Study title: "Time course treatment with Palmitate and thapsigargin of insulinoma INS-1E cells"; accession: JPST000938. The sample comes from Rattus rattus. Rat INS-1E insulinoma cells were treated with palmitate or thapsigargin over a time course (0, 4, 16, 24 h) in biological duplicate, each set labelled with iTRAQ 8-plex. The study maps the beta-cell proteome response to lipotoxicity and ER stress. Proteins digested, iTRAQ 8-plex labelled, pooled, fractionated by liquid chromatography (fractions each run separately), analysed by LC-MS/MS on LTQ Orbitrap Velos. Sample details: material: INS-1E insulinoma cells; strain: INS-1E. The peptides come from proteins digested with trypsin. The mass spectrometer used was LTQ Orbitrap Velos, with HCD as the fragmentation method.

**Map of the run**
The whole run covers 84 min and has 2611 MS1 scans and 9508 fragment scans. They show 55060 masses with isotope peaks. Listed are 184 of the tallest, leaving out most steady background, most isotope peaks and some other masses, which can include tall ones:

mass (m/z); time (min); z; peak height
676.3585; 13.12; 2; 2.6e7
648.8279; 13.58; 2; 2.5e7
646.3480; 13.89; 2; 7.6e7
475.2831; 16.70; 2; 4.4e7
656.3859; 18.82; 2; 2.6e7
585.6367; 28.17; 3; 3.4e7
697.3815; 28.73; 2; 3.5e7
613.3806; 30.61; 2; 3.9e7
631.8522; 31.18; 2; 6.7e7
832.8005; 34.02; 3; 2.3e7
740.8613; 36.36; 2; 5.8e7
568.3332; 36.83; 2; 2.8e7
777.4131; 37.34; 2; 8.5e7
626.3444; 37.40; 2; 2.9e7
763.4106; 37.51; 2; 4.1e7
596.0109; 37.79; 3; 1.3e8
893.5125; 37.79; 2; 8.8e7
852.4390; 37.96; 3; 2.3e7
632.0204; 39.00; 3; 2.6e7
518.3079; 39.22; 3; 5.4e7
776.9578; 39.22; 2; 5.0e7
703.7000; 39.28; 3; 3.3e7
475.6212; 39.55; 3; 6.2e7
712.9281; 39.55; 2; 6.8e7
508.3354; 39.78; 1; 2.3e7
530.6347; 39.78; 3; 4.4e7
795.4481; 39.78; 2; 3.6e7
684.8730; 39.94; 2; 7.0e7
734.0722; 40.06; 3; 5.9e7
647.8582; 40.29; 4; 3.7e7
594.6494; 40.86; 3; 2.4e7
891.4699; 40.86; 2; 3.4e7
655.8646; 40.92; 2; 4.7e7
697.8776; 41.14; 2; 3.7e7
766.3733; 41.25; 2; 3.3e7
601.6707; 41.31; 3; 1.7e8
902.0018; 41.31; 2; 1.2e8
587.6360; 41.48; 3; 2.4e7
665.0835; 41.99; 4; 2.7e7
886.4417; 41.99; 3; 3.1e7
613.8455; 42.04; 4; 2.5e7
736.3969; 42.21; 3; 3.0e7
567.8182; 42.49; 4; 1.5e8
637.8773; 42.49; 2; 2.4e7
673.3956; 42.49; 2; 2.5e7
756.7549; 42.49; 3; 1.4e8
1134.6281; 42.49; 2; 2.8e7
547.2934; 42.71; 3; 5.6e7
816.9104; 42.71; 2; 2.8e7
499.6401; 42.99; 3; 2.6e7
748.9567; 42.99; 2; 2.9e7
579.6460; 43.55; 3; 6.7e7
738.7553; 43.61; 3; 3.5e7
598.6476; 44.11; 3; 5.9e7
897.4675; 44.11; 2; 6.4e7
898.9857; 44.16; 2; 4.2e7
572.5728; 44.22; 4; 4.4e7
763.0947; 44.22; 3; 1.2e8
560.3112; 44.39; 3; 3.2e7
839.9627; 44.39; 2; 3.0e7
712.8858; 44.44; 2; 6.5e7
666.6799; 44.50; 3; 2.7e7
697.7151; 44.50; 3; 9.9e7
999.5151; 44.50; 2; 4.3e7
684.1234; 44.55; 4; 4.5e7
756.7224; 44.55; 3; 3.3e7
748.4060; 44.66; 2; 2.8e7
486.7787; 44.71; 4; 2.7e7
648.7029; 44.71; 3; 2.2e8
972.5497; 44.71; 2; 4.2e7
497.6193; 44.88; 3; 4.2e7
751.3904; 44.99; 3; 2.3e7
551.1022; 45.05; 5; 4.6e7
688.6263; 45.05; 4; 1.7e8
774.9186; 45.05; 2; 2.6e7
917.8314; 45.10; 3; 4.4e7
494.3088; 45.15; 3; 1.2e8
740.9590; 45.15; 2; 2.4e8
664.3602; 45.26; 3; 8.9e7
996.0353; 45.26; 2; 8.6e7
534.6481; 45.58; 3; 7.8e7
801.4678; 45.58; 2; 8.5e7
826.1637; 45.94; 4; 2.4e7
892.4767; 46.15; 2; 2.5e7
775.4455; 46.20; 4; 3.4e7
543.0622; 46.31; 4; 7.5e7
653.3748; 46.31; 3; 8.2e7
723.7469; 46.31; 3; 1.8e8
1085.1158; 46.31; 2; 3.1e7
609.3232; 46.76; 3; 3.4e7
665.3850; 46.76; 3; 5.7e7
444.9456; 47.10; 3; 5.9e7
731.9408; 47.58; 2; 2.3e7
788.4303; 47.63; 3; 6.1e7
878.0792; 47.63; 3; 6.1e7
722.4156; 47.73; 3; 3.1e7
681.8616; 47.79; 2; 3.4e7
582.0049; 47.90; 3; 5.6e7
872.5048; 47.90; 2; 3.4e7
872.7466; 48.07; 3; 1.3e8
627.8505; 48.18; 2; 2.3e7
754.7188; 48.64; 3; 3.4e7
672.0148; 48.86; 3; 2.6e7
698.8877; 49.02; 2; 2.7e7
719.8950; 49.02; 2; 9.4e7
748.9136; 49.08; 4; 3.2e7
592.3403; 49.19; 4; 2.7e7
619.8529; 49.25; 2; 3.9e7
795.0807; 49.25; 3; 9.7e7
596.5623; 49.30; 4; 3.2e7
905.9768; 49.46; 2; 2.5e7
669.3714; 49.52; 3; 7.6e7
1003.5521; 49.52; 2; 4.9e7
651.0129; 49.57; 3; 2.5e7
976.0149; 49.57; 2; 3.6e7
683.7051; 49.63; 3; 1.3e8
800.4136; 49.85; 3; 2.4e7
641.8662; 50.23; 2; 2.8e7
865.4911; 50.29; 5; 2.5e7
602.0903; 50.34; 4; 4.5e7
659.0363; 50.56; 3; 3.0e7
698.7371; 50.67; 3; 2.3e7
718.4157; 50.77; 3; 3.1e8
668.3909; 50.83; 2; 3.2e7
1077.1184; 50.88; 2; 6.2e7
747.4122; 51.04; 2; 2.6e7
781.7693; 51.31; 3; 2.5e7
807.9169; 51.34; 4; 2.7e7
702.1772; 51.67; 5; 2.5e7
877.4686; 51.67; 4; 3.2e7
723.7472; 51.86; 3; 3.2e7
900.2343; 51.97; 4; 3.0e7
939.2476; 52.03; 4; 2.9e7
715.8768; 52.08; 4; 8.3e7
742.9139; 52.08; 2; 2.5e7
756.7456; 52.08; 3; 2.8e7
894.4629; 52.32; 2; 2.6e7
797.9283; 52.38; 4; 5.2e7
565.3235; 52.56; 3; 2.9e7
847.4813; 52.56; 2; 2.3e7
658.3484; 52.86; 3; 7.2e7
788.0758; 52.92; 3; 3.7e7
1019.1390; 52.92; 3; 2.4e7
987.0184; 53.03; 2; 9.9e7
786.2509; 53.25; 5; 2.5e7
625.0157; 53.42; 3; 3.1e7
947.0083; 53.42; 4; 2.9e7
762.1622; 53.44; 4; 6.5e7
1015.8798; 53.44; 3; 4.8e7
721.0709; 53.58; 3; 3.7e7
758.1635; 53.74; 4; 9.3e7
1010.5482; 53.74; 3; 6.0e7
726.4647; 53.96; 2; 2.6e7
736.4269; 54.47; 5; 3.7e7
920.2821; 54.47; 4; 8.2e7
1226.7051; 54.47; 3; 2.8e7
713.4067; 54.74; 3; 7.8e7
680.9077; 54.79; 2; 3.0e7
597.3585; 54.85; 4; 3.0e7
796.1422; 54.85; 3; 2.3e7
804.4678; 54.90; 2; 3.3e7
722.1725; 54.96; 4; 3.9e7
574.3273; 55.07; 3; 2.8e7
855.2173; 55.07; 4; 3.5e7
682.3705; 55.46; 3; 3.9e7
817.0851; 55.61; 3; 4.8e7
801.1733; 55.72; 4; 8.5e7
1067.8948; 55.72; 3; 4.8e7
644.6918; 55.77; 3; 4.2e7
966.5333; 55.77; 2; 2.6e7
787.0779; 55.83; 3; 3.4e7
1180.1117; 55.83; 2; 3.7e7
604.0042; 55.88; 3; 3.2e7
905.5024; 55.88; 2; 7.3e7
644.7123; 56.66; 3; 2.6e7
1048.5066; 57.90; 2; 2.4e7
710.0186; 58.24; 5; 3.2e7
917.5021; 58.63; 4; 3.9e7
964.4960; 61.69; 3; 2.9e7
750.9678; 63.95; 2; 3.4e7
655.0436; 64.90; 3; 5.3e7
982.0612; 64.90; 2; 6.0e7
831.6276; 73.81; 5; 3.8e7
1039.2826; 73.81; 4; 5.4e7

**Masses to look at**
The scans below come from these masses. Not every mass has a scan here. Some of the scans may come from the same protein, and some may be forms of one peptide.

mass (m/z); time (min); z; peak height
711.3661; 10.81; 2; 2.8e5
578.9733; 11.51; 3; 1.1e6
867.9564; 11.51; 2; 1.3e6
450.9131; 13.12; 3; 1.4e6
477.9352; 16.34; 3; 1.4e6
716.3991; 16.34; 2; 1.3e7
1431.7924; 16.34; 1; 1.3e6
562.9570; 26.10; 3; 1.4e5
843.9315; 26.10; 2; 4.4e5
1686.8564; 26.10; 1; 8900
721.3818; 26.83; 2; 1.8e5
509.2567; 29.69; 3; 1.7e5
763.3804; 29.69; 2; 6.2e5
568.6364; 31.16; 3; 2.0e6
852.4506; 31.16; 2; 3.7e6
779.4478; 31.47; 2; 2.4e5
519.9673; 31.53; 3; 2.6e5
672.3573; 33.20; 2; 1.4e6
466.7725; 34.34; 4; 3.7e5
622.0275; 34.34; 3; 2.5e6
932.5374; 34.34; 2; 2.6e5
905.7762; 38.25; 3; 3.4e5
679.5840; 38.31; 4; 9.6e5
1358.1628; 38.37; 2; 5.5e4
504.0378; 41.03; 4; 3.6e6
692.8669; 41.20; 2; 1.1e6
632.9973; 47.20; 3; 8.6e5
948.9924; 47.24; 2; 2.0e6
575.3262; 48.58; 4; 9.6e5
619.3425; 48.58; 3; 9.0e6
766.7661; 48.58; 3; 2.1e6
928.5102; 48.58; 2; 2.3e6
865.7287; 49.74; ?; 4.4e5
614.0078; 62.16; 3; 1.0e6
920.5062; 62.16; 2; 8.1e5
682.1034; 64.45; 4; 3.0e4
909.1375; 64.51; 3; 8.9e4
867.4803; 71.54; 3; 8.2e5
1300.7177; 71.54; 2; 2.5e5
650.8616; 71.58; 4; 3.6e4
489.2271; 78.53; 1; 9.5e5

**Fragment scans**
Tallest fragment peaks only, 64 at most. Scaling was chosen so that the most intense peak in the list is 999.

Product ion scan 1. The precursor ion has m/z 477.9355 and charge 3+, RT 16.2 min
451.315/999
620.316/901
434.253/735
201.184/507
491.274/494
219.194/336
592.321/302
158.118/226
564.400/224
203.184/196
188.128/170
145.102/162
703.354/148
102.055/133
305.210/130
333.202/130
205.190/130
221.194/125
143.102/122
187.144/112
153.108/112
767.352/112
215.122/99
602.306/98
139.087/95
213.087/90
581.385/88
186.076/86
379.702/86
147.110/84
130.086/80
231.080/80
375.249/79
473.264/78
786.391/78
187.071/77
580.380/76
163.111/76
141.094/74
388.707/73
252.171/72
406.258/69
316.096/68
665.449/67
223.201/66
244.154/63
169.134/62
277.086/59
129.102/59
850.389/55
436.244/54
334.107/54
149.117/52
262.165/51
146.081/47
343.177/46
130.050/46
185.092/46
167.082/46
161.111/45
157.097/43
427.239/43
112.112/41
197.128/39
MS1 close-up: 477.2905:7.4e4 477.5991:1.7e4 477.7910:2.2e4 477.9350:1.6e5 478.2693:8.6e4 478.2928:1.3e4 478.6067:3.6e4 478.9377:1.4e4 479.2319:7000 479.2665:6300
Call: [iTRAQ8plex]-EGEM[Oxidation]TLK[iTRAQ8plex], probability 99%
From: Proteasome subunit alpha type-4 (Psma4, P21670, Rattus norvegicus)
Assignments:
451.315	y(1)
564.400	y(2)
665.449	y(3)
434.253	b(1)
491.274	b(2)
620.316	b(3)
767.352	b(4)
473.264	b(2)-H2O
602.306	b(3)-H2O
703.354	b(4)-CH4SO
850.389	b(5)-H2O
406.258	a(1)
592.321	a(3)
187.071	int GE
277.086	int EM[Oxidation]
316.096	int GEM[Oxidation]-H2O
334.107	int GEM[Oxidation]
102.055	imm(E)
305.210	whole tag

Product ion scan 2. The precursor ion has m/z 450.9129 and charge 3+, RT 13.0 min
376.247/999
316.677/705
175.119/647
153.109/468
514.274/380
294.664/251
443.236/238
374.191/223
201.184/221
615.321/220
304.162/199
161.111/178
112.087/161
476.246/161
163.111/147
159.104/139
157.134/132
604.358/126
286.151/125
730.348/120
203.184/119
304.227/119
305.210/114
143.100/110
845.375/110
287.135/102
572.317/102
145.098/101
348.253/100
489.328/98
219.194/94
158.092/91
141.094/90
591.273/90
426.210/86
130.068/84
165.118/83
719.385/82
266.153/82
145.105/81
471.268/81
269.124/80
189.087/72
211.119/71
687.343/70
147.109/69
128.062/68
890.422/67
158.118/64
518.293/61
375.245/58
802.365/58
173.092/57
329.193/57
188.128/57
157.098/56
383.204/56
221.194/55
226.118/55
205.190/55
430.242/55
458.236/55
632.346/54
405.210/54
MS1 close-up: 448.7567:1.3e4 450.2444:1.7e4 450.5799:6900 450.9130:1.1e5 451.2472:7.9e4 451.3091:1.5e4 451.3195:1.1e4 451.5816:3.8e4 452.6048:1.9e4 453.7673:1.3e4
Call: [iTRAQ8plex]-ALDDTARER, probability 99%
From: Lamin-B1 (Lmnb1, P70615, Rattus norvegicus)
Assignments:
175.119	y(1)
304.162	y(2)
266.153	y(4)^2
632.346	y(5)
316.677	y(5)^2
374.191	y(6)^2
376.247	b(1)
489.328	b(2)
604.358	b(3)
719.385	b(4)
158.092	y(1)-NH3
286.151	y(2)-H2O
287.135	y(2)-NH3
443.236	y(3)-NH3
514.274	y(4)-NH3
615.321	y(5)-NH3
730.348	y(6)-NH3
845.375	y(7)-NH3
348.253	a(1)
145.098	int TA-CO
173.092	int TA
329.193	int TAR
458.236	int TARE
112.087	imm(R-NH3)
305.210	whole tag

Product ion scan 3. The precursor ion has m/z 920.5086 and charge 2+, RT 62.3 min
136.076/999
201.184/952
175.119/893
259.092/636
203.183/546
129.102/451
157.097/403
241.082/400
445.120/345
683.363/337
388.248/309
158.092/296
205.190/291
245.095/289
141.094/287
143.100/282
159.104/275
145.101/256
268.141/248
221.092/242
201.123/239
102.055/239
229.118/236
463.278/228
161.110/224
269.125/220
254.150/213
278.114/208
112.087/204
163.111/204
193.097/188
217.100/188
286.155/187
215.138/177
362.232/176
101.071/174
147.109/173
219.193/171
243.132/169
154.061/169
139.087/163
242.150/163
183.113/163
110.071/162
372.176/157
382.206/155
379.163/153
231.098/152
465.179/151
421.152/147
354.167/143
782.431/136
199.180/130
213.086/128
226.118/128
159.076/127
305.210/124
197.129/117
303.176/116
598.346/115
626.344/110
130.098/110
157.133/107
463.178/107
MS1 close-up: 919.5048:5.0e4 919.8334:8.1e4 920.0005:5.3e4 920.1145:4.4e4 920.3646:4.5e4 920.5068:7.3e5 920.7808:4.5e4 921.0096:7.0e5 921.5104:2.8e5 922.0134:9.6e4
Call: [iTRAQ8plex]-TGYGVEELISALQR, probability 90%
From: MMR_HSR1 domain containing protein RGD1359460, isoform CRA_a (Noa1, A6JCV1, Rattus norvegicus)
Assignments:
175.119	y(1)
303.176	y(2)
463.278	b(2)
626.344	b(3)
683.363	b(4)
782.431	b(5)
158.092	y(1)-NH3
598.346	a(3)
278.114	int GYG
354.167	int EEL-H2O
372.176	int EEL
101.071	imm(Q)
102.055	imm(E)
112.087	imm(R-NH3)
136.076	imm(Y)
305.210	whole tag

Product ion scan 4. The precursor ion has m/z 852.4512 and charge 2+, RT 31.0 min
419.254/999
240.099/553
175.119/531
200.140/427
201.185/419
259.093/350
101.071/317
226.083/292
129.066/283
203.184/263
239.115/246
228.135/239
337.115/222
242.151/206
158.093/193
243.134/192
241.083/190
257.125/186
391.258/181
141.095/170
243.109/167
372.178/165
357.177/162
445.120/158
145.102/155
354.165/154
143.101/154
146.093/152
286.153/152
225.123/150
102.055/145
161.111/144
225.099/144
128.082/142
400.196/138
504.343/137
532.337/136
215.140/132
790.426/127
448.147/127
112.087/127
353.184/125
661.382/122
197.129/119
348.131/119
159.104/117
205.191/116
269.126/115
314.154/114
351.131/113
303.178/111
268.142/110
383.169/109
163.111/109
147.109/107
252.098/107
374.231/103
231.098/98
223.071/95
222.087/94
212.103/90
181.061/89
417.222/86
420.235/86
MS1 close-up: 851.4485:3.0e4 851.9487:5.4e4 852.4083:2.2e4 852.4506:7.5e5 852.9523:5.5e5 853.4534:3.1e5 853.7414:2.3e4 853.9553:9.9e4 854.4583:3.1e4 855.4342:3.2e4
Call: [iTRAQ8plex]-NIEELQQQNQR, probability 99%
From: Nucleoprotein TPR (Tpr, F1MA98, Rattus norvegicus)
Assignments:
175.119	y(1)
303.178	y(2)
417.222	y(3)
419.254	b(1)
532.337	b(2)
661.382	b(3)
790.426	b(4)
158.093	y(1)-NH3
286.153	y(2)-NH3
400.196	y(3)-NH3
391.258	a(1)
504.343	a(2)
354.165	int IEE-H2O
372.178	int IEE
101.071	imm(Q)
102.055	imm(E)
112.087	imm(R-NH3)

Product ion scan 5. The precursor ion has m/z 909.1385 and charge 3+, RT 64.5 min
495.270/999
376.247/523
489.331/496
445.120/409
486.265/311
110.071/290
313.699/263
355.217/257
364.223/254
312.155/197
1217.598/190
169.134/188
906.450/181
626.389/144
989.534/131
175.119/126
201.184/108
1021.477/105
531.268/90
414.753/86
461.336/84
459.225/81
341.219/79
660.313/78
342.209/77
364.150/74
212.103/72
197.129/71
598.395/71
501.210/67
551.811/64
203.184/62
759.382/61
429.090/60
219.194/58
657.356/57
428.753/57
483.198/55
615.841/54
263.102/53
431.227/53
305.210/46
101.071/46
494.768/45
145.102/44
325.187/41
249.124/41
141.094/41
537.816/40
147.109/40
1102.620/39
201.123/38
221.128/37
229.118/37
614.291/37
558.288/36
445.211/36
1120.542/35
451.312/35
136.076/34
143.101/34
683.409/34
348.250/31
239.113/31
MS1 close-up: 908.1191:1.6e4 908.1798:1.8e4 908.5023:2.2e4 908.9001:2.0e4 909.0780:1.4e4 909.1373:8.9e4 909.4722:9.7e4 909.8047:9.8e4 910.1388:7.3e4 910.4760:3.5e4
Call: [iTRAQ8plex]-AIHTFDLQTLPVDFVEC[Carbamidomethyl]LM[Oxidation]R, probability 90%
From: Formin-like 3 (Fmnl3, A0A8I6A3S6, Rattus norvegicus)
Assignments:
175.119	y(1)
376.247	b(1)
489.331	b(2)
626.389	b(3)
313.699	b(3)^2
364.223	b(4)^2
989.534	b(6)
495.270	b(6)^2
1102.620	b(7)
551.811	b(7)^2
615.841	b(8)^2
531.268	y(4)-CH4SO
660.313	y(5)-CH4SO
759.382	y(6)-CH4SO
906.450	y(7)-CH4SO
1021.477	y(8)-CH4SO
1120.542	y(9)-CH4SO
1217.598	y(10)-CH4SO
355.217	b(4)-H2O^2
428.753	b(5)-H2O^2
486.265	b(6)-H2O^2
657.356	b(9)-H2O^2
348.250	a(1)
461.336	a(2)
598.395	a(3)
169.134	int PV-CO
197.129	int PV
201.123	int DL-CO
221.128	int TF-CO
229.118	int DL
239.113	int HT
249.124	int TF
263.102	int FD
312.155	int PVD
364.150	int TFD
459.225	int PVDF
501.210	int HTFD
558.288	int PVDFV
101.071	imm(Q)
110.071	imm(H)
305.210	whole tag

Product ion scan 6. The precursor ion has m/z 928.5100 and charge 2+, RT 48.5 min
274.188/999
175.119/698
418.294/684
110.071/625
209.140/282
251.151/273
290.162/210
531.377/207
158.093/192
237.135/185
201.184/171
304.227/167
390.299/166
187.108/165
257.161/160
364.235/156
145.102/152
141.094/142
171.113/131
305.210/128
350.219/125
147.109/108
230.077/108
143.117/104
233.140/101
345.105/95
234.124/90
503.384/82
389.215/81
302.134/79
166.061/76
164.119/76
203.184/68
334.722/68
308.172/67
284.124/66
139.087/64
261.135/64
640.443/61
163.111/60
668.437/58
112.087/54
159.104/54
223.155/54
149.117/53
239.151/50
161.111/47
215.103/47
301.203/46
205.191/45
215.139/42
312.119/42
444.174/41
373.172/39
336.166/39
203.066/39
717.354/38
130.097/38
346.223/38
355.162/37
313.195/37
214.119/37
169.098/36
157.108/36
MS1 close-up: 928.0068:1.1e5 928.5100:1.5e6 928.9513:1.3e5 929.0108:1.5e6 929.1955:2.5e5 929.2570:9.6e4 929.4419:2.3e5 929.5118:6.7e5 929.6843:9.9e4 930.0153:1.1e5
Call: [iTRAQ8plex]-LLHVAVSDVNDDVR, probability 99%
From: 26S proteasome non-ATPase regulatory subunit 1 (Psmd1, O88761, Rattus norvegicus)
Assignments:
175.119	y(1)
274.188	y(2)
389.215	y(3)
717.354	y(6)
418.294	b(1)
531.377	b(2)
668.437	b(3)
157.108	y(1)-H2O
158.093	y(1)-NH3
257.161	y(2)-NH3
390.299	a(1)
503.384	a(2)
640.443	a(3)
143.117	int VA-CO
169.098	int VS-H2O
171.113	int VA
187.108	int VS
203.066	int SD
209.140	int HV-CO
214.119	int VN
215.103	int DV
223.155	int LH-CO
230.077	int ND
237.135	int HV
251.151	int LH
284.124	int VSD-H2O
302.134	int VSD
308.172	int HVA
345.105	int NDD
350.219	int LHV
373.172	int AVSD
444.174	int DVND
110.071	imm(H)
112.087	imm(R-NH3)
305.210	whole tag

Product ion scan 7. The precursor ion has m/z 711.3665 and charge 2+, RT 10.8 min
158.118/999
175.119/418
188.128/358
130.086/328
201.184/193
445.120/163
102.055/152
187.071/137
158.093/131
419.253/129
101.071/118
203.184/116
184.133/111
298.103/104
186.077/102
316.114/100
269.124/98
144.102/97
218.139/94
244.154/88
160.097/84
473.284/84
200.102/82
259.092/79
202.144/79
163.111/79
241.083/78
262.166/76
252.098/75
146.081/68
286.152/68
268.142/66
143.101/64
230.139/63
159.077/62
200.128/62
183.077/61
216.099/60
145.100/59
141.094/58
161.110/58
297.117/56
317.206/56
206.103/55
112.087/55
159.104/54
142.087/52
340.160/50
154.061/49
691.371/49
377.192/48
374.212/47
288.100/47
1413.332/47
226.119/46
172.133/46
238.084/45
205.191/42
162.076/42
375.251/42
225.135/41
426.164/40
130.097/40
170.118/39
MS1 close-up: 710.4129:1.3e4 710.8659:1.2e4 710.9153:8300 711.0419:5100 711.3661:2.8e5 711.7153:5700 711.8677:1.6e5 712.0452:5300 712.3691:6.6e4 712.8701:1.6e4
Call: [iTRAQ8plex]-NSQGEEVAQR, probability 90%
From: Lamin-B1 (Lmnb1, P70615, Rattus norvegicus)
Assignments:
175.119	y(1)
374.212	y(3)
473.284	y(4)
419.253	b(1)
691.371	b(4)
158.093	y(1)-NH3
286.152	y(2)-NH3
101.071	imm(Q)
102.055	imm(E)
112.087	imm(R-NH3)

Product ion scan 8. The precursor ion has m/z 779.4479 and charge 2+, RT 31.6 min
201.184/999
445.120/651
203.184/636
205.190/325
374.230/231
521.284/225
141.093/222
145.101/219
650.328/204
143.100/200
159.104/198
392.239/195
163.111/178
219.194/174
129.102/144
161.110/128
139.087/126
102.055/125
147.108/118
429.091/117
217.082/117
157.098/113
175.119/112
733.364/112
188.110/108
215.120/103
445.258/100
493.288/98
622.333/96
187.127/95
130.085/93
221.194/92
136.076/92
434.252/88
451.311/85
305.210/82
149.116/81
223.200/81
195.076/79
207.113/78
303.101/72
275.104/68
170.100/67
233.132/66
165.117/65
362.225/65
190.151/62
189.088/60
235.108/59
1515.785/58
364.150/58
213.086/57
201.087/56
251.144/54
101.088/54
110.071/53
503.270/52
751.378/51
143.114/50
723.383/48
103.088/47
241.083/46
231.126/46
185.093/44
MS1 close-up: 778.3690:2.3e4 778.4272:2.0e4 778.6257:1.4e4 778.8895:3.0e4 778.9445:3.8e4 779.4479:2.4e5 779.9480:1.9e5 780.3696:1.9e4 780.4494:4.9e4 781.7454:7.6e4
Call: [iTRAQ8plex]-SEETVSGLK[iTRAQ8plex], probability 90%
From: Cleavage and polyadenylation specificity factor subunit 1 (Cpsf1_predicted, A6HSB1, Rattus norvegicus)
Assignments:
451.311	y(1)
392.239	b(1)
521.284	b(2)
650.328	b(3)
751.378	b(4)
503.270	b(2)-H2O
733.364	b(4)-H2O
493.288	a(2)
622.333	a(3)
723.383	a(4)
102.055	imm(E)
305.210	whole tag

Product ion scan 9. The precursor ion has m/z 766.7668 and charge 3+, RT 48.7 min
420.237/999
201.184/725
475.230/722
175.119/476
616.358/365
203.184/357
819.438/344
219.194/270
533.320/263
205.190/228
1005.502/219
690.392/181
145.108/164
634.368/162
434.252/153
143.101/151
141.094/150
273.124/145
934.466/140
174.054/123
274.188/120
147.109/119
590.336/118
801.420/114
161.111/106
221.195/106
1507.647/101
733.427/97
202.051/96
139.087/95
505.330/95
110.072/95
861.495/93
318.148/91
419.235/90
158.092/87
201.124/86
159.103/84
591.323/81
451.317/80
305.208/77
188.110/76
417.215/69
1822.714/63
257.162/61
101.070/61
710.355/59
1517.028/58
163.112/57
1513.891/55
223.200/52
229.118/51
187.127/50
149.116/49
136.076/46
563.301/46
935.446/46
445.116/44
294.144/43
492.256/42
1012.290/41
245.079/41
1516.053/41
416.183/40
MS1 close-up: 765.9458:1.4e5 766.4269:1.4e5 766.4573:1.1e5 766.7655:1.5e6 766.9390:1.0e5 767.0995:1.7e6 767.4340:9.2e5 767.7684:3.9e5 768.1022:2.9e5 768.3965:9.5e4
Call: [iTRAQ8plex]-DLTVQK[iTRAQ8plex]ADEVVW[Dioxidation]VR, probability 90%
From: Aspartate--tRNA ligase, cytoplasmic (Dars1, P15178, Rattus norvegicus)
Assignments:
175.119	y(1)
274.188	y(2)
492.256	y(3)
591.323	y(4)
690.392	y(5)
819.438	y(6)
934.466	y(7)
1005.502	y(8)
420.237	b(1)
533.320	b(2)
634.368	b(3)
733.427	b(4)
861.495	b(5)
158.092	y(1)-NH3
257.162	y(2)-NH3
475.230	y(3)-NH3
801.420	y(6)-H2O
616.358	b(3)-H2O
505.330	a(2)
201.124	int TV
229.118	int EV
245.079	int DE
318.148	int VW[Dioxidation]
417.215	int VVW[Dioxidation]
101.070	imm(Q)
305.208	whole tag

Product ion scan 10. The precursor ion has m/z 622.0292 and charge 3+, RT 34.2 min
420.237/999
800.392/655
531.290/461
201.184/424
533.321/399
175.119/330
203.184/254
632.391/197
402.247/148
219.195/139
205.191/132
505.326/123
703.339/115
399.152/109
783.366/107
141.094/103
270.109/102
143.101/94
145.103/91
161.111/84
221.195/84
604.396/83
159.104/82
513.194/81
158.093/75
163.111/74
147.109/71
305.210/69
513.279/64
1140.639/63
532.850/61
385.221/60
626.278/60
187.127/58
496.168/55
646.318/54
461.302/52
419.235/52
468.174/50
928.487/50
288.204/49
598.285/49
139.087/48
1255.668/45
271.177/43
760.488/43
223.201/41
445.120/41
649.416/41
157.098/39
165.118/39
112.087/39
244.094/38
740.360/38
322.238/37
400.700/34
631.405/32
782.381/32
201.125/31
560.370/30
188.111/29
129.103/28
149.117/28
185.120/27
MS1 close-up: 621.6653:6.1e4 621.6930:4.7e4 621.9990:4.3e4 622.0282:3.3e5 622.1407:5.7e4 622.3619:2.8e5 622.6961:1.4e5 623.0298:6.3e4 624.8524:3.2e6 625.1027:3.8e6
Call: [iTRAQ8plex]-DLVK[iTRAQ8plex]PGDENLR, probability 99%
From: GRIP1-associated protein 1 (Gripap1, Q9JHZ4, Rattus norvegicus)
Assignments:
175.119	y(1)
288.204	y(2)
402.247	y(3)
531.290	y(4)
646.318	y(5)
703.339	y(6)
800.392	y(7)
400.700	y(7)^2
420.237	b(1)
533.321	b(2)
632.391	b(3)
532.850	b(4)^2
158.093	y(1)-NH3
271.177	y(2)-NH3
385.221	y(3)-NH3
513.279	y(4)-H2O
782.381	y(7)-H2O
783.366	y(7)-NH3
505.326	a(2)
604.396	a(3)
244.094	int EN
270.109	int PGD
399.152	int PGDE
513.194	int PGDEN
626.278	int PGDENL
112.087	imm(R-NH3)
305.210	whole tag

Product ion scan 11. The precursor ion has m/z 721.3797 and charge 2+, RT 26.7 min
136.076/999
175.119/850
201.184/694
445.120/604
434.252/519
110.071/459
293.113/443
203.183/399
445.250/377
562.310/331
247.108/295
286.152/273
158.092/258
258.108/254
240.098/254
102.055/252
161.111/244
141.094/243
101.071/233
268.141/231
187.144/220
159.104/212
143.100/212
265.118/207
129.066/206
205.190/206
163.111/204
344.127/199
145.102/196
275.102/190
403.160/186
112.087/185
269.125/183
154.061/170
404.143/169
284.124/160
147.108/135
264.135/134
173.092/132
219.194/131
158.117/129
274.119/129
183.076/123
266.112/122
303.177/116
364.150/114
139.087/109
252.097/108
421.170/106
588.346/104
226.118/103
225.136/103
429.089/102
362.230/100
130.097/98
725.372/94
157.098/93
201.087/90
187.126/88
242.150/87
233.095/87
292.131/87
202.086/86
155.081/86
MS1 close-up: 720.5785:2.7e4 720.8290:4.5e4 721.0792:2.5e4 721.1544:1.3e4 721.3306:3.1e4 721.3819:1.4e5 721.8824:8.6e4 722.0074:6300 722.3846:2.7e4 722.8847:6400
Call: [iTRAQ8plex]-EQYEATIQR, probability 99%
From: 5-azacytidine induced gene 1 (Predicted), isoform CRA_a (Cep131, A6HLA8, Rattus norvegicus)
Assignments:
175.119	y(1)
303.177	y(2)
588.346	y(5)
434.252	b(1)
562.310	b(2)
725.372	b(3)
158.092	y(1)-NH3
286.152	y(2)-NH3
364.150	int YEA
403.160	int QYE-H2O
421.170	int QYE
101.071	imm(Q)
102.055	imm(E)
112.087	imm(R-NH3)
136.076	imm(Y)

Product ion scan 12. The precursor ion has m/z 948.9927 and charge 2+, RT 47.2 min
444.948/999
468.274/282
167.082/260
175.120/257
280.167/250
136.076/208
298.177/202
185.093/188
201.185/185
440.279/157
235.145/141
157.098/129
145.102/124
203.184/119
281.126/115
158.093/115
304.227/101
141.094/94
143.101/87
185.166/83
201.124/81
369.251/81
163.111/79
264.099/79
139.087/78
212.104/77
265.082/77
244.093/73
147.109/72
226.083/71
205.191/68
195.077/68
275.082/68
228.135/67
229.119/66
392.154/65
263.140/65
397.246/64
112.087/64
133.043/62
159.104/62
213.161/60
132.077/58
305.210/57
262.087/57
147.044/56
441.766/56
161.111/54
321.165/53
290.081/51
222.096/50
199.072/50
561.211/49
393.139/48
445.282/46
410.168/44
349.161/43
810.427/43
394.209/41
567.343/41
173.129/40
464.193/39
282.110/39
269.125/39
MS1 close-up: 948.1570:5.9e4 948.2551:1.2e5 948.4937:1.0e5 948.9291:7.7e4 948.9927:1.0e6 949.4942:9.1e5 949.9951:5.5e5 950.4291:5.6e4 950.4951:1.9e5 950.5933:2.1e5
Call: [iTRAQ8plex]-YVENPSLVLNC[Carbamidomethyl]ER, probability 90%
From: Nuclear pore complex protein Nup155 (Nup155, P37199, Rattus norvegicus)
Assignments:
175.120	y(1)
464.193	y(3)
468.274	b(1)
567.343	b(2)
810.427	b(4)
158.093	y(1)-NH3
561.211	y(4)-NH3
440.279	a(1)
112.087	imm(R-NH3)
133.043	imm(C(cam))
136.076	imm(Y)
305.210	whole tag

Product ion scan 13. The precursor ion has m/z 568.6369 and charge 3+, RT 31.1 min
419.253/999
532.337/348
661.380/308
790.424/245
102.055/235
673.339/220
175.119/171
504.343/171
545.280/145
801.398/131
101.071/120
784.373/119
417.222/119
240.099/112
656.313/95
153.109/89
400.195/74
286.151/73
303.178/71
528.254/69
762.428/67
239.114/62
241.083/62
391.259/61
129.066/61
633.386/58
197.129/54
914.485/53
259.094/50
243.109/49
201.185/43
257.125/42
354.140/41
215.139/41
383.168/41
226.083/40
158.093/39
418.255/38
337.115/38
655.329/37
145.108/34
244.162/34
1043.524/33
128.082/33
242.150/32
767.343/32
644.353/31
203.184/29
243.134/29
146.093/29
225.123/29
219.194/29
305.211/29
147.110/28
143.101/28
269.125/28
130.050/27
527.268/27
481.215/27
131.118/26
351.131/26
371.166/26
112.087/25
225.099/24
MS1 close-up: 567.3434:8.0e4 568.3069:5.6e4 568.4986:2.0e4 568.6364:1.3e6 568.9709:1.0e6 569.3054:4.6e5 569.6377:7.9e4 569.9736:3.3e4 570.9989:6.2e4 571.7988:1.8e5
The same neutral mass as scan 4, in a different charge state and at about the same time. Shared peaks include that scan's b(1), b(2), b(3), b(4), y(1), y(2) and y(3).
Call: [iTRAQ8plex]-NIEELQQQNQR, probability 99%
From: Nucleoprotein TPR (Tpr, F1MA98, Rattus norvegicus)
Assignments:
175.119	y(1)
303.178	y(2)
417.222	y(3)
545.280	y(4)
673.339	y(5)
801.398	y(6)
914.485	y(7)
1043.524	y(8)
419.253	b(1)
532.337	b(2)
661.380	b(3)
790.424	b(4)
158.093	y(1)-NH3
286.151	y(2)-NH3
400.195	y(3)-NH3
527.268	y(4)-H2O
528.254	y(4)-NH3
656.313	y(5)-NH3
784.373	y(6)-NH3
644.353	b(3)-NH3
391.259	a(1)
504.343	a(2)
633.386	a(3)
762.428	a(4)
215.139	int IE-CO
225.123	int IE-H2O
241.083	int EE-H2O
242.150	int LQ
243.109	int QN
243.134	int IE
257.125	int QQ
259.094	int EE
371.166	int QQN
101.071	imm(Q)
102.055	imm(E)
112.087	imm(R-NH3)
305.211	whole tag

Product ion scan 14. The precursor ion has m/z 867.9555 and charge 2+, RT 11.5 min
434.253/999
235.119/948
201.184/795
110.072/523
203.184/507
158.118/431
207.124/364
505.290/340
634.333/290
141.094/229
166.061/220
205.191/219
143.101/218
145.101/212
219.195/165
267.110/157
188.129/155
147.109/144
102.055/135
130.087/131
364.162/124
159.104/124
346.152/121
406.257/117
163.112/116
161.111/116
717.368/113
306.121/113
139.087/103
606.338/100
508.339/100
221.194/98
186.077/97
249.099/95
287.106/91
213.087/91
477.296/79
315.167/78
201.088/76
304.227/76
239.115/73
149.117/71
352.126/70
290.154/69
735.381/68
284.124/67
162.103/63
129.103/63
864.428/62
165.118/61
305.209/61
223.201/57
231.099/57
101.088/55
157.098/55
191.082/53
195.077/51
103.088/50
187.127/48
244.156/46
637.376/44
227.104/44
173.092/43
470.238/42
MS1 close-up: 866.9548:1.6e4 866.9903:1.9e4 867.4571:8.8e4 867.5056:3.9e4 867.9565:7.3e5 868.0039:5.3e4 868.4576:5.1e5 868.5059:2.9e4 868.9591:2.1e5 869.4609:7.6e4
Call: [iTRAQ8plex]-EAETEPHEGK[iTRAQ8plex], probability 99%
From: Protein BUD31 homolog (Bud31, O70454, Rattus norvegicus)
Assignments:
508.339	y(2)
637.376	y(3)
434.253	b(1)
505.290	b(2)
634.333	b(3)
735.381	b(4)
864.428	b(5)
717.368	b(4)-H2O
406.257	a(1)
477.296	a(2)
606.338	a(3)
346.152	int EPH-H2O
364.162	int EPH
102.055	imm(E)
110.072	imm(H)
305.209	whole tag

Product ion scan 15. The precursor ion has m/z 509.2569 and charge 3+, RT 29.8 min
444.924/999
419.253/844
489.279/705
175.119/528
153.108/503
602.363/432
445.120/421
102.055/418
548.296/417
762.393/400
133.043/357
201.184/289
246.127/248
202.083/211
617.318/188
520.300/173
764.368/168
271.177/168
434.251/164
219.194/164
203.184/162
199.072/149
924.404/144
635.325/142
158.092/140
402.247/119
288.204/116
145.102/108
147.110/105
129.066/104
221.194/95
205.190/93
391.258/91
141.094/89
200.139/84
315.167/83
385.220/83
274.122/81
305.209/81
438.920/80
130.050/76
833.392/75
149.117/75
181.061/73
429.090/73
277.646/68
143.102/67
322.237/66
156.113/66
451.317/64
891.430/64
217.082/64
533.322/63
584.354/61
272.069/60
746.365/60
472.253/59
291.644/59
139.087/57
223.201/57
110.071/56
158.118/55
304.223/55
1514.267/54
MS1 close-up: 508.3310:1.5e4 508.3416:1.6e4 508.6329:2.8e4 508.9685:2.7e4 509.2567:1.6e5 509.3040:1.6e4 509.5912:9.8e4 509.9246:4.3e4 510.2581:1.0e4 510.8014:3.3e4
Call: [iTRAQ8plex]-NESEC[Carbamidomethyl]LSNIR, probability 99%
From: Rho guanine nucleotide exchange factor 7 (Arhgef7, A0A8I6AP31, Rattus norvegicus)
Assignments:
175.119	y(1)
288.204	y(2)
402.247	y(3)
489.279	y(4)
602.363	y(5)
762.393	y(6)
891.430	y(7)
419.253	b(1)
548.296	b(2)
635.325	b(3)
764.368	b(4)
924.404	b(5)
158.092	y(1)-NH3
271.177	y(2)-NH3
385.220	y(3)-NH3
472.253	y(4)-NH3
584.354	y(5)-H2O
617.318	b(3)-H2O
746.365	b(4)-H2O
391.258	a(1)
520.300	a(2)
199.072	int ES-H2O
202.083	int SN
217.082	int ES
246.127	int C[Carbamidomethyl]L-CO
274.122	int C[Carbamidomethyl]L
315.167	int LSN
102.055	imm(E)
133.043	imm(C(cam))
305.209	whole tag

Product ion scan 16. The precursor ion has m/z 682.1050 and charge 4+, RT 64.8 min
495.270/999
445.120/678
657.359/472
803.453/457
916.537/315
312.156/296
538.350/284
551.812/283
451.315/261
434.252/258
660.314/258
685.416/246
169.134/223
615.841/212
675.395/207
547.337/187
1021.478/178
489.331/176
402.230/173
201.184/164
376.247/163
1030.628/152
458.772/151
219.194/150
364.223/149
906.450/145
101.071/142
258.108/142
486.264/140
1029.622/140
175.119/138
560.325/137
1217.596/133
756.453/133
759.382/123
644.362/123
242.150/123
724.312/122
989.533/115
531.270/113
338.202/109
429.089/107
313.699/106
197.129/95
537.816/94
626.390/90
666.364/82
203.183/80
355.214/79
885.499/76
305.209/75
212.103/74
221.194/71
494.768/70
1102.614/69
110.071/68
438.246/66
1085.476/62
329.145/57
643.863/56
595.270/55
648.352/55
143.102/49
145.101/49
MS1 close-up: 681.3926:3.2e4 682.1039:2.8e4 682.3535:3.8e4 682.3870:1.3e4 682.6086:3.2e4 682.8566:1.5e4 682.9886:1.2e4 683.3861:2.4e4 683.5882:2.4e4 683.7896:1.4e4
Same neutral mass as scan 5, at another charge and at about the same time. Shared peaks include that scan's b(3)^2, b(4)^2, b(6), b(6)^2, b(7), b(7)^2, b(8)^2 and y(1).
Call: [iTRAQ8plex]-AIHTFDLQTLPVDFVEC[Carbamidomethyl]LM[Oxidation]R, probability 99%
From: Formin-like 3 (Fmnl3, A0A8I6A3S6, Rattus norvegicus)
Assignments:
175.119	y(1)
595.270	y(4)
724.312	y(5)
1085.476	y(8)
376.247	b(1)
489.331	b(2)
626.390	b(3)
313.699	b(3)^2
364.223	b(4)^2
989.533	b(6)
495.270	b(6)^2
1102.614	b(7)
551.812	b(7)^2
615.841	b(8)^2
666.364	b(9)^2
531.270	y(4)-CH4SO
660.314	y(5)-CH4SO
759.382	y(6)-CH4SO
906.450	y(7)-CH4SO
1021.478	y(8)-CH4SO
1217.596	y(10)-CH4SO
355.214	b(4)-H2O^2
486.264	b(6)-H2O^2
657.359	b(9)-H2O^2
312.156	int PVD
101.071	imm(Q)
110.071	imm(H)
305.209	whole tag
Probable second peptide in the scan: [iTRAQ8plex]-ELQQLLQEAFSK[iTRAQ8plex] (3+), giving y(1) 451.315, y(2) 538.350, b(2) 547.337, b(3) 675.395, y(3) 685.416, y(4) 756.453, b(4) 803.453, y(5) 885.499, b(5) 916.537, b(6) 1029.622

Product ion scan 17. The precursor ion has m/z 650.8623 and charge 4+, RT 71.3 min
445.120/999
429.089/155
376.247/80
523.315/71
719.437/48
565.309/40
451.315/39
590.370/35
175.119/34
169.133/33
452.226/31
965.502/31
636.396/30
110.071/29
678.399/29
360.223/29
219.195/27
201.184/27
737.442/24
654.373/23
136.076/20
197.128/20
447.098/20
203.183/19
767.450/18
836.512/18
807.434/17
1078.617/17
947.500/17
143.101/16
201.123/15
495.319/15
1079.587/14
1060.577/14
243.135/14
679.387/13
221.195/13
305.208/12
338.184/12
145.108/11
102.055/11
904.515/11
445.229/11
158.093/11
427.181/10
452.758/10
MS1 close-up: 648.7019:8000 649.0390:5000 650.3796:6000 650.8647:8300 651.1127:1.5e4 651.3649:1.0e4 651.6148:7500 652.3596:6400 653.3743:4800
Call: [iTRAQ8plex]-AFITVLEM[Oxidation]TPVLGTEIINYR, probability 99%
From: Isoform 2 of Gephyrin (Gphn, Q03555-3, Rattus norvegicus) (or a close relative)
Assignments:
175.119	y(1)
338.184	y(2)
452.226	y(3)
565.309	y(4)
678.399	y(5)
807.434	y(6)
965.502	y(8)
376.247	b(1)
523.315	b(2)
636.396	b(3)
737.442	b(4)
836.512	b(5)
1078.617	b(7)
158.093	y(1)-NH3
947.500	y(8)-H2O
1060.577	y(9)-H2O
679.387	y(12)-H2O^2
719.437	b(4)-H2O
495.319	a(2)
102.055	imm(E)
136.076	imm(Y)
305.208	whole tag

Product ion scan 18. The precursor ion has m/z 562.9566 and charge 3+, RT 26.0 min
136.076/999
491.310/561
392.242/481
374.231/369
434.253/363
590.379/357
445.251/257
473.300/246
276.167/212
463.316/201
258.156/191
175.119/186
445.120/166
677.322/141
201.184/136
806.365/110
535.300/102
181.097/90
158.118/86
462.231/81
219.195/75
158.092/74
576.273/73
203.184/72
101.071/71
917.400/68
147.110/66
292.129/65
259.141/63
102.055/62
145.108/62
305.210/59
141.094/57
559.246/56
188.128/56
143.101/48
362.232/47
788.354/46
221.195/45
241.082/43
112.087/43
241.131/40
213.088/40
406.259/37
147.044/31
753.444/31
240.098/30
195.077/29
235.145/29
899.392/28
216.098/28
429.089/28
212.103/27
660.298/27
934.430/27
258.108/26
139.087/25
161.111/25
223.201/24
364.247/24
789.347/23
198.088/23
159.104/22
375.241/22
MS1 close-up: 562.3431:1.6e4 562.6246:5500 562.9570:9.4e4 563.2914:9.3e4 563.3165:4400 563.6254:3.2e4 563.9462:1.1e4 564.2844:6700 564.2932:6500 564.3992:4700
Call: [iTRAQ8plex]-SVVYQETNGETR, probability 99%
From: Phosphoribosyl pyrophosphate synthase-associated protein 1 (Prpsap1, Q63468, Rattus norvegicus)
Assignments:
175.119	y(1)
276.167	y(2)
462.231	y(4)
576.273	y(5)
677.322	y(6)
806.365	y(7)
934.430	y(8)
392.242	b(1)
491.310	b(2)
590.379	b(3)
753.444	b(4)
158.092	y(1)-NH3
258.156	y(2)-H2O
259.141	y(2)-NH3
559.246	y(5)-NH3
660.298	y(6)-NH3
788.354	y(7)-H2O
917.400	y(8)-NH3
473.300	b(2)-H2O
364.247	a(1)
463.316	a(2)
198.088	int TN-H2O
216.098	int TN
240.098	int QE-H2O
258.108	int QE
292.129	int YQ
101.071	imm(Q)
102.055	imm(E)
112.087	imm(R-NH3)
136.076	imm(Y)
305.210	whole tag
789.347	y(7)-H2O+i

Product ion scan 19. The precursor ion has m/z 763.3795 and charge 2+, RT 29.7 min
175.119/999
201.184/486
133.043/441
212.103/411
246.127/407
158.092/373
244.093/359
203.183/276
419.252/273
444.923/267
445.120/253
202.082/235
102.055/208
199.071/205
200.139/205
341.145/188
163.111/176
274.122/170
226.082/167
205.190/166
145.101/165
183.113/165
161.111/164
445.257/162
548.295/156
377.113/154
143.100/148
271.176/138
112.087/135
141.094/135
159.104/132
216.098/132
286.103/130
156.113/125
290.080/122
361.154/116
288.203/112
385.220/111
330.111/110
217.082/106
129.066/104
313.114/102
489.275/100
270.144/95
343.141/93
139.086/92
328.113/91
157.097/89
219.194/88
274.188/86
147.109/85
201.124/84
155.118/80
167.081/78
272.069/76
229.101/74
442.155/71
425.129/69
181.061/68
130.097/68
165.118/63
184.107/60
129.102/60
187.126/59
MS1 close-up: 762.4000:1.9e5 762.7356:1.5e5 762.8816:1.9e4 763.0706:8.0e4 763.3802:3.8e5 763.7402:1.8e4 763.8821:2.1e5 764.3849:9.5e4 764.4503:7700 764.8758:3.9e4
Same neutral mass as scan 15, at another charge and at about the same time. The peaks in common include scan 15's b(1), b(2), y(1), y(2) and y(4).
Call: [iTRAQ8plex]-NESEC[Carbamidomethyl]LSNIR, probability 99%
From: Rho guanine nucleotide exchange factor 7 (Arhgef7, A0A8I6AP31, Rattus norvegicus)
Assignments:
175.119	y(1)
288.203	y(2)
489.275	y(4)
419.252	b(1)
548.295	b(2)
158.092	y(1)-NH3
271.176	y(2)-NH3
385.220	y(3)-NH3
343.141	int C[Carbamidomethyl]LS-H2O
361.154	int C[Carbamidomethyl]LS
377.113	int SEC[Carbamidomethyl]
102.055	imm(E)
112.087	imm(R-NH3)
133.043	imm(C(cam))

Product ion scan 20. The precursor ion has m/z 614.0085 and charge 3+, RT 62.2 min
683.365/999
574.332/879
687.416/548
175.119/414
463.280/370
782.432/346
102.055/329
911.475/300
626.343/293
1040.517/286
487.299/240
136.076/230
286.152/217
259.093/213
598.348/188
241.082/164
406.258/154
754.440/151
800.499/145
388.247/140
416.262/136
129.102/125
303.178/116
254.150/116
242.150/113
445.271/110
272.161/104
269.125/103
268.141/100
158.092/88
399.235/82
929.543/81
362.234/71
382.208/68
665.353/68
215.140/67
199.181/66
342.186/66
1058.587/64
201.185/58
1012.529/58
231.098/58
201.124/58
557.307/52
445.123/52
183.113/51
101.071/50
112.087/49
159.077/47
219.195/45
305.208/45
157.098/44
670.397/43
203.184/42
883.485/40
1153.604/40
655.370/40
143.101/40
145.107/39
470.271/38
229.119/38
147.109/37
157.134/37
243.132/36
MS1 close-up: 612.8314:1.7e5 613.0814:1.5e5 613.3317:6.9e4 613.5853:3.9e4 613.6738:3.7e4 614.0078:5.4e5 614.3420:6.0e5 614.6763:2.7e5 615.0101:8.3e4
Same neutral mass as scan 3, in a different charge state and at about the same time. Recurring here: scan 3's b(2), b(3), b(4), b(5), y(1) and y(2).
Call: [iTRAQ8plex]-TGYGVEELISALQR, probability 99%
From: MMR_HSR1 domain containing protein RGD1359460, isoform CRA_a (Noa1, A6JCV1, Rattus norvegicus)
Assignments:
175.119	y(1)
303.178	y(2)
416.262	y(3)
487.299	y(4)
574.332	y(5)
687.416	y(6)
800.499	y(7)
929.543	y(8)
1058.587	y(9)
406.258	b(1)
463.280	b(2)
626.343	b(3)
683.365	b(4)
782.432	b(5)
911.475	b(6)
1040.517	b(7)
1153.604	b(8)
158.092	y(1)-NH3
286.152	y(2)-NH3
399.235	y(3)-NH3
470.271	y(4)-NH3
557.307	y(5)-NH3
445.271	b(2)-H2O
665.353	b(4)-H2O
598.348	a(3)
655.370	a(4)
754.440	a(5)
883.485	a(6)
1012.529	a(7)
129.102	int GV-CO
157.098	int GV
159.077	int SA
183.113	int IS-H2O
201.124	int IS
215.140	int EL-CO
229.119	int VE
231.098	int EE-CO
241.082	int EE-H2O
242.150	int LQ
243.132	int EL
254.150	int ISA-H2O
259.093	int EE
272.161	int ISA
101.071	imm(Q)
102.055	imm(E)
112.087	imm(R-NH3)
136.076	imm(Y)
305.208	whole tag

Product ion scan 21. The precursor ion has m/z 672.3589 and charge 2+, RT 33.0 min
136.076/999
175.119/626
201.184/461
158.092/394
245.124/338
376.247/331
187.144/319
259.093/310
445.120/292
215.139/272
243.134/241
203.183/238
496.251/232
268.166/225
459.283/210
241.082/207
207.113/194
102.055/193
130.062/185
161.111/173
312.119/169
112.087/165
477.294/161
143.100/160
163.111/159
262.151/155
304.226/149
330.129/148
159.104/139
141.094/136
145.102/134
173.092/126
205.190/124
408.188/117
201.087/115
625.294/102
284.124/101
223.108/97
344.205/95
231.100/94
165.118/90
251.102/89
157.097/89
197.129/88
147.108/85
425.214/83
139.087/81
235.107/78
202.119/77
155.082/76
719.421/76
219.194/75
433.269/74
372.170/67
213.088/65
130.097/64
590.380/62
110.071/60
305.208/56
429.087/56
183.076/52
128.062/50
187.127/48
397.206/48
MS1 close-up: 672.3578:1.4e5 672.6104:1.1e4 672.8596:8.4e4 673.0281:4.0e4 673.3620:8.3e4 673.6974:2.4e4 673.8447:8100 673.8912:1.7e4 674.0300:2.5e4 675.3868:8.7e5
Call: [iTRAQ8plex]-ATIEEAYSR, probability 99%
From: F-BAR domain only protein 2 (Fcho2, D3ZYR1, Rattus norvegicus)
Assignments:
175.119	y(1)
262.151	y(2)
425.214	y(3)
496.251	y(4)
625.294	y(5)
376.247	b(1)
477.294	b(2)
590.380	b(3)
719.421	b(4)
158.092	y(1)-NH3
245.124	y(2)-NH3
408.188	y(3)-NH3
459.283	b(2)-H2O
312.119	int EEA-H2O
330.129	int EEA
372.170	int IEE
102.055	imm(E)
112.087	imm(R-NH3)
136.076	imm(Y)
305.208	whole tag

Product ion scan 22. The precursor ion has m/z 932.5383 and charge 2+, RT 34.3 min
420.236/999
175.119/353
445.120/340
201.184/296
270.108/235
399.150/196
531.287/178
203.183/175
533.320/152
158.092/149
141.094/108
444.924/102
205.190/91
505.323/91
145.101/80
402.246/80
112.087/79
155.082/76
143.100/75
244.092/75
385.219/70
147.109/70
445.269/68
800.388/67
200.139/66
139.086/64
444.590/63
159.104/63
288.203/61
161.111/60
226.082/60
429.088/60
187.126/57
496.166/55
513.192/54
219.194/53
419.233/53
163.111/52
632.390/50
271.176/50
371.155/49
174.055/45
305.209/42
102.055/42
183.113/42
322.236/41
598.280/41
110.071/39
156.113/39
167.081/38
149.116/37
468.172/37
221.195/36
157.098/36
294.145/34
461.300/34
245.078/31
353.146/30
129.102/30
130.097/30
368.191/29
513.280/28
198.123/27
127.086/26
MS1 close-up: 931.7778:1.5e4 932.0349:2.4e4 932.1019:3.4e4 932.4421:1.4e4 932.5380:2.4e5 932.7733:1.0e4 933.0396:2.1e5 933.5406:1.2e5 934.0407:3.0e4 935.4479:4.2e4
The same neutral mass as scan 10, at another charge and at about the same time. Shared peaks include that scan's b(1), b(2), b(3), y(1), y(2), y(3), y(4) and y(7).
Call: [iTRAQ8plex]-DLVK[iTRAQ8plex]PGDENLR, probability 99%
From: GRIP1-associated protein 1 (Gripap1, Q9JHZ4, Rattus norvegicus)
Assignments:
175.119	y(1)
288.203	y(2)
402.246	y(3)
531.287	y(4)
800.388	y(7)
420.236	b(1)
533.320	b(2)
632.390	b(3)
158.092	y(1)-NH3
271.176	y(2)-NH3
385.219	y(3)-NH3
513.280	y(4)-H2O
505.323	a(2)
270.108	int PGD
399.150	int PGDE
513.192	int PGDEN
102.055	imm(E)
112.087	imm(R-NH3)
305.209	whole tag

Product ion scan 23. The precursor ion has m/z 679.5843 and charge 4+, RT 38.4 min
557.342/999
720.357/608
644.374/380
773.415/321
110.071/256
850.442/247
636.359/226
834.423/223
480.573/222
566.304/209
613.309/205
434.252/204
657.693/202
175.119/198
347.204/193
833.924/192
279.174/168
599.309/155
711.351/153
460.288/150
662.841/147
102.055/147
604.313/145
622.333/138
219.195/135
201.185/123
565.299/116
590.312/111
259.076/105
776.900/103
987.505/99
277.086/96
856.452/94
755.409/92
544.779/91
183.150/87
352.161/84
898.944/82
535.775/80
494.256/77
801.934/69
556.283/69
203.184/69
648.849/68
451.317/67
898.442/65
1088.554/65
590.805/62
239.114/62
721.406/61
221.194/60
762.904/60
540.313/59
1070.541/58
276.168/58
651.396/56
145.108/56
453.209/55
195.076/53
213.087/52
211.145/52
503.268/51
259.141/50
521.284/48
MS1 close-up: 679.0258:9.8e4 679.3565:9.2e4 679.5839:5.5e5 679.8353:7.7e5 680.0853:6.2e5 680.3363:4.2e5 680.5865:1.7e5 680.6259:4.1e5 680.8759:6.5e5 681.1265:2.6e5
Call: [iTRAQ8plex]-ESTVEHTHVDINEM[Oxidation]ESPLATR, probability 99%
From: Cytosolic purine 5'-nucleotidase (Nt5c2, D3ZMY7, Rattus norvegicus)
Assignments:
175.119	y(1)
276.168	y(2)
347.204	y(3)
460.288	y(4)
557.342	y(5)
279.174	y(5)^2
644.374	y(6)
773.415	y(7)
434.252	b(1)
521.284	b(2)
622.333	b(3)
721.406	b(4)
850.442	b(5)
987.505	b(6)
494.256	b(6)^2
1088.554	b(7)
544.779	b(7)^2
613.309	b(8)^2
662.841	b(9)^2
720.357	b(10)^2
480.573	b(10)^3
776.900	b(11)^2
833.924	b(12)^2
556.283	b(12)^3
898.442	b(13)^2
259.141	y(2)-NH3
540.313	y(5)-NH3
755.409	y(7)-H2O
856.452	y(8)-CH4SO
1070.541	b(7)-H2O
535.775	b(7)-H2O^2
711.351	b(10)-H2O^2
183.150	int PL-CO
211.145	int PL
239.114	int HT
259.076	int EM[Oxidation]-H2O
277.086	int EM[Oxidation]
352.161	int HVD
453.209	int THVD
102.055	imm(E)
110.071	imm(H)
834.423	b(12)^2+i
898.944	b(13)^2+i

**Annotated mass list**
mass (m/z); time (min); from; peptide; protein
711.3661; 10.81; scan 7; [iTRAQ8plex]-NSQGEEVAQR; Lmnb1
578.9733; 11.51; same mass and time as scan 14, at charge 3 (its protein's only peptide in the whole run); [iTRAQ8plex]-EAETEPHEGK[iTRAQ8plex]; Bud31 (rests on one peptide)
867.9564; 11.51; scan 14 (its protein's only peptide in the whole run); [iTRAQ8plex]-EAETEPHEGK[iTRAQ8plex]; Bud31 (rests on one peptide)
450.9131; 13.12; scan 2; [iTRAQ8plex]-ALDDTARER; Lmnb1
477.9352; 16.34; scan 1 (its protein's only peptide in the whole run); [iTRAQ8plex]-EGEM[Oxidation]TLK[iTRAQ8plex]; Psma4 (rests on one peptide)
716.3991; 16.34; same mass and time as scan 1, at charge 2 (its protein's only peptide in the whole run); [iTRAQ8plex]-EGEM[Oxidation]TLK[iTRAQ8plex]; Psma4 (rests on one peptide)
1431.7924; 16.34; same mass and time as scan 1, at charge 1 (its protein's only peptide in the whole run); [iTRAQ8plex]-EGEM[Oxidation]TLK[iTRAQ8plex]; Psma4 (rests on one peptide)
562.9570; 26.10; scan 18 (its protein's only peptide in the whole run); [iTRAQ8plex]-SVVYQETNGETR; Prpsap1 (rests on one peptide)
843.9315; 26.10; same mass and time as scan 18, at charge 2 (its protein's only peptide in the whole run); [iTRAQ8plex]-SVVYQETNGETR; Prpsap1 (rests on one peptide)
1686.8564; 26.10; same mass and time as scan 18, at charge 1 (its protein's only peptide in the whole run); [iTRAQ8plex]-SVVYQETNGETR; Prpsap1 (rests on one peptide)
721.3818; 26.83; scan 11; [iTRAQ8plex]-EQYEATIQR; Cep131
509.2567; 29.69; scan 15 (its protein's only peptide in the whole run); [iTRAQ8plex]-NESEC[Carbamidomethyl]LSNIR; Arhgef7 (rests on one peptide)
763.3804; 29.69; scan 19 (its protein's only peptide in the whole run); [iTRAQ8plex]-NESEC[Carbamidomethyl]LSNIR; Arhgef7 (rests on one peptide)
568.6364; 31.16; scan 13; [iTRAQ8plex]-NIEELQQQNQR; Tpr
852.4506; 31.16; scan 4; [iTRAQ8plex]-NIEELQQQNQR; Tpr
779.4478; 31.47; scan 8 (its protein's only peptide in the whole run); [iTRAQ8plex]-SEETVSGLK[iTRAQ8plex]; Cleavage and polyadenylation specificity factor subunit 1 (A6HSB1) (rests on one peptide)
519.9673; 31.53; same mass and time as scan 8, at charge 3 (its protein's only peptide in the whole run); [iTRAQ8plex]-SEETVSGLK[iTRAQ8plex]; Cleavage and polyadenylation specificity factor subunit 1 (A6HSB1) (rests on one peptide)
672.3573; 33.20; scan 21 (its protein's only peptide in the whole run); [iTRAQ8plex]-ATIEEAYSR; Fcho2 (rests on one peptide)
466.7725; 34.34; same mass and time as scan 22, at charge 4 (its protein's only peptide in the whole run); [iTRAQ8plex]-DLVK[iTRAQ8plex]PGDENLR; Gripap1 (rests on one peptide)
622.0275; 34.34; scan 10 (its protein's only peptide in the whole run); [iTRAQ8plex]-DLVK[iTRAQ8plex]PGDENLR; Gripap1 (rests on one peptide)
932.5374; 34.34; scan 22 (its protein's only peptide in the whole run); [iTRAQ8plex]-DLVK[iTRAQ8plex]PGDENLR; Gripap1 (rests on one peptide)
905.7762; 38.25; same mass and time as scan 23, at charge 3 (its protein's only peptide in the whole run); [iTRAQ8plex]-ESTVEHTHVDINEM[Oxidation]ESPLATR; Nt5c2 (rests on one peptide)
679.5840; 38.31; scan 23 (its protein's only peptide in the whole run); [iTRAQ8plex]-ESTVEHTHVDINEM[Oxidation]ESPLATR; Nt5c2 (rests on one peptide)
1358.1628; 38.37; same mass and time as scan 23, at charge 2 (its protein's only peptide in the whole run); [iTRAQ8plex]-ESTVEHTHVDINEM[Oxidation]ESPLATR; Nt5c2 (rests on one peptide)
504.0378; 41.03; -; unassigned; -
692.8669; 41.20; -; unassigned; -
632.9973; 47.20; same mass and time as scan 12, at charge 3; [iTRAQ8plex]-YVENPSLVLNC[Carbamidomethyl]ER; Nup155
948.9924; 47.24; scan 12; [iTRAQ8plex]-YVENPSLVLNC[Carbamidomethyl]ER; Nup155
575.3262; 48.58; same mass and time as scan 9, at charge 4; [iTRAQ8plex]-DLTVQK[iTRAQ8plex]ADEVVW[Dioxidation]VR; Dars1
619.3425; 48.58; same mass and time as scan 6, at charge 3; [iTRAQ8plex]-LLHVAVSDVNDDVR; Psmd1
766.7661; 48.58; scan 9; [iTRAQ8plex]-DLTVQK[iTRAQ8plex]ADEVVW[Dioxidation]VR; Dars1
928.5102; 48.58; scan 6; [iTRAQ8plex]-LLHVAVSDVNDDVR; Psmd1
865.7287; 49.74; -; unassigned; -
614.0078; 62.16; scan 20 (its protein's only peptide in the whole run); [iTRAQ8plex]-TGYGVEELISALQR; Noa1 (rests on one peptide)
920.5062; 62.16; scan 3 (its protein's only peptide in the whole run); [iTRAQ8plex]-TGYGVEELISALQR; Noa1 (rests on one peptide)
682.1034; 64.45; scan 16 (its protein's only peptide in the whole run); [iTRAQ8plex]-AIHTFDLQTLPVDFVEC[Carbamidomethyl]LM[Oxidation]R; Fmnl3 (rests on one peptide)
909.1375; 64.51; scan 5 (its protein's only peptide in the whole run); [iTRAQ8plex]-AIHTFDLQTLPVDFVEC[Carbamidomethyl]LM[Oxidation]R; Fmnl3 (rests on one peptide)
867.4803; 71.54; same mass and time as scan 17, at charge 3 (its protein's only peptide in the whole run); [iTRAQ8plex]-AFITVLEM[Oxidation]TPVLGTEIINYR; Gphn (or a close relative) (rests on one peptide)
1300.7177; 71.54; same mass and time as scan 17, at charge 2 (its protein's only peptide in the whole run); [iTRAQ8plex]-AFITVLEM[Oxidation]TPVLGTEIINYR; Gphn (or a close relative) (rests on one peptide)
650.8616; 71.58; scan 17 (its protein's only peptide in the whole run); [iTRAQ8plex]-AFITVLEM[Oxidation]TPVLGTEIINYR; Gphn (or a close relative) (rests on one peptide)
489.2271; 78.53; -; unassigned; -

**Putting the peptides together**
- Scans 2 and 7: 2 peptides of Lamin-B1 (Lmnb1, P70615, Rattus norvegicus). These scans cover residues 92-100 and 533-542 of its 587 residues.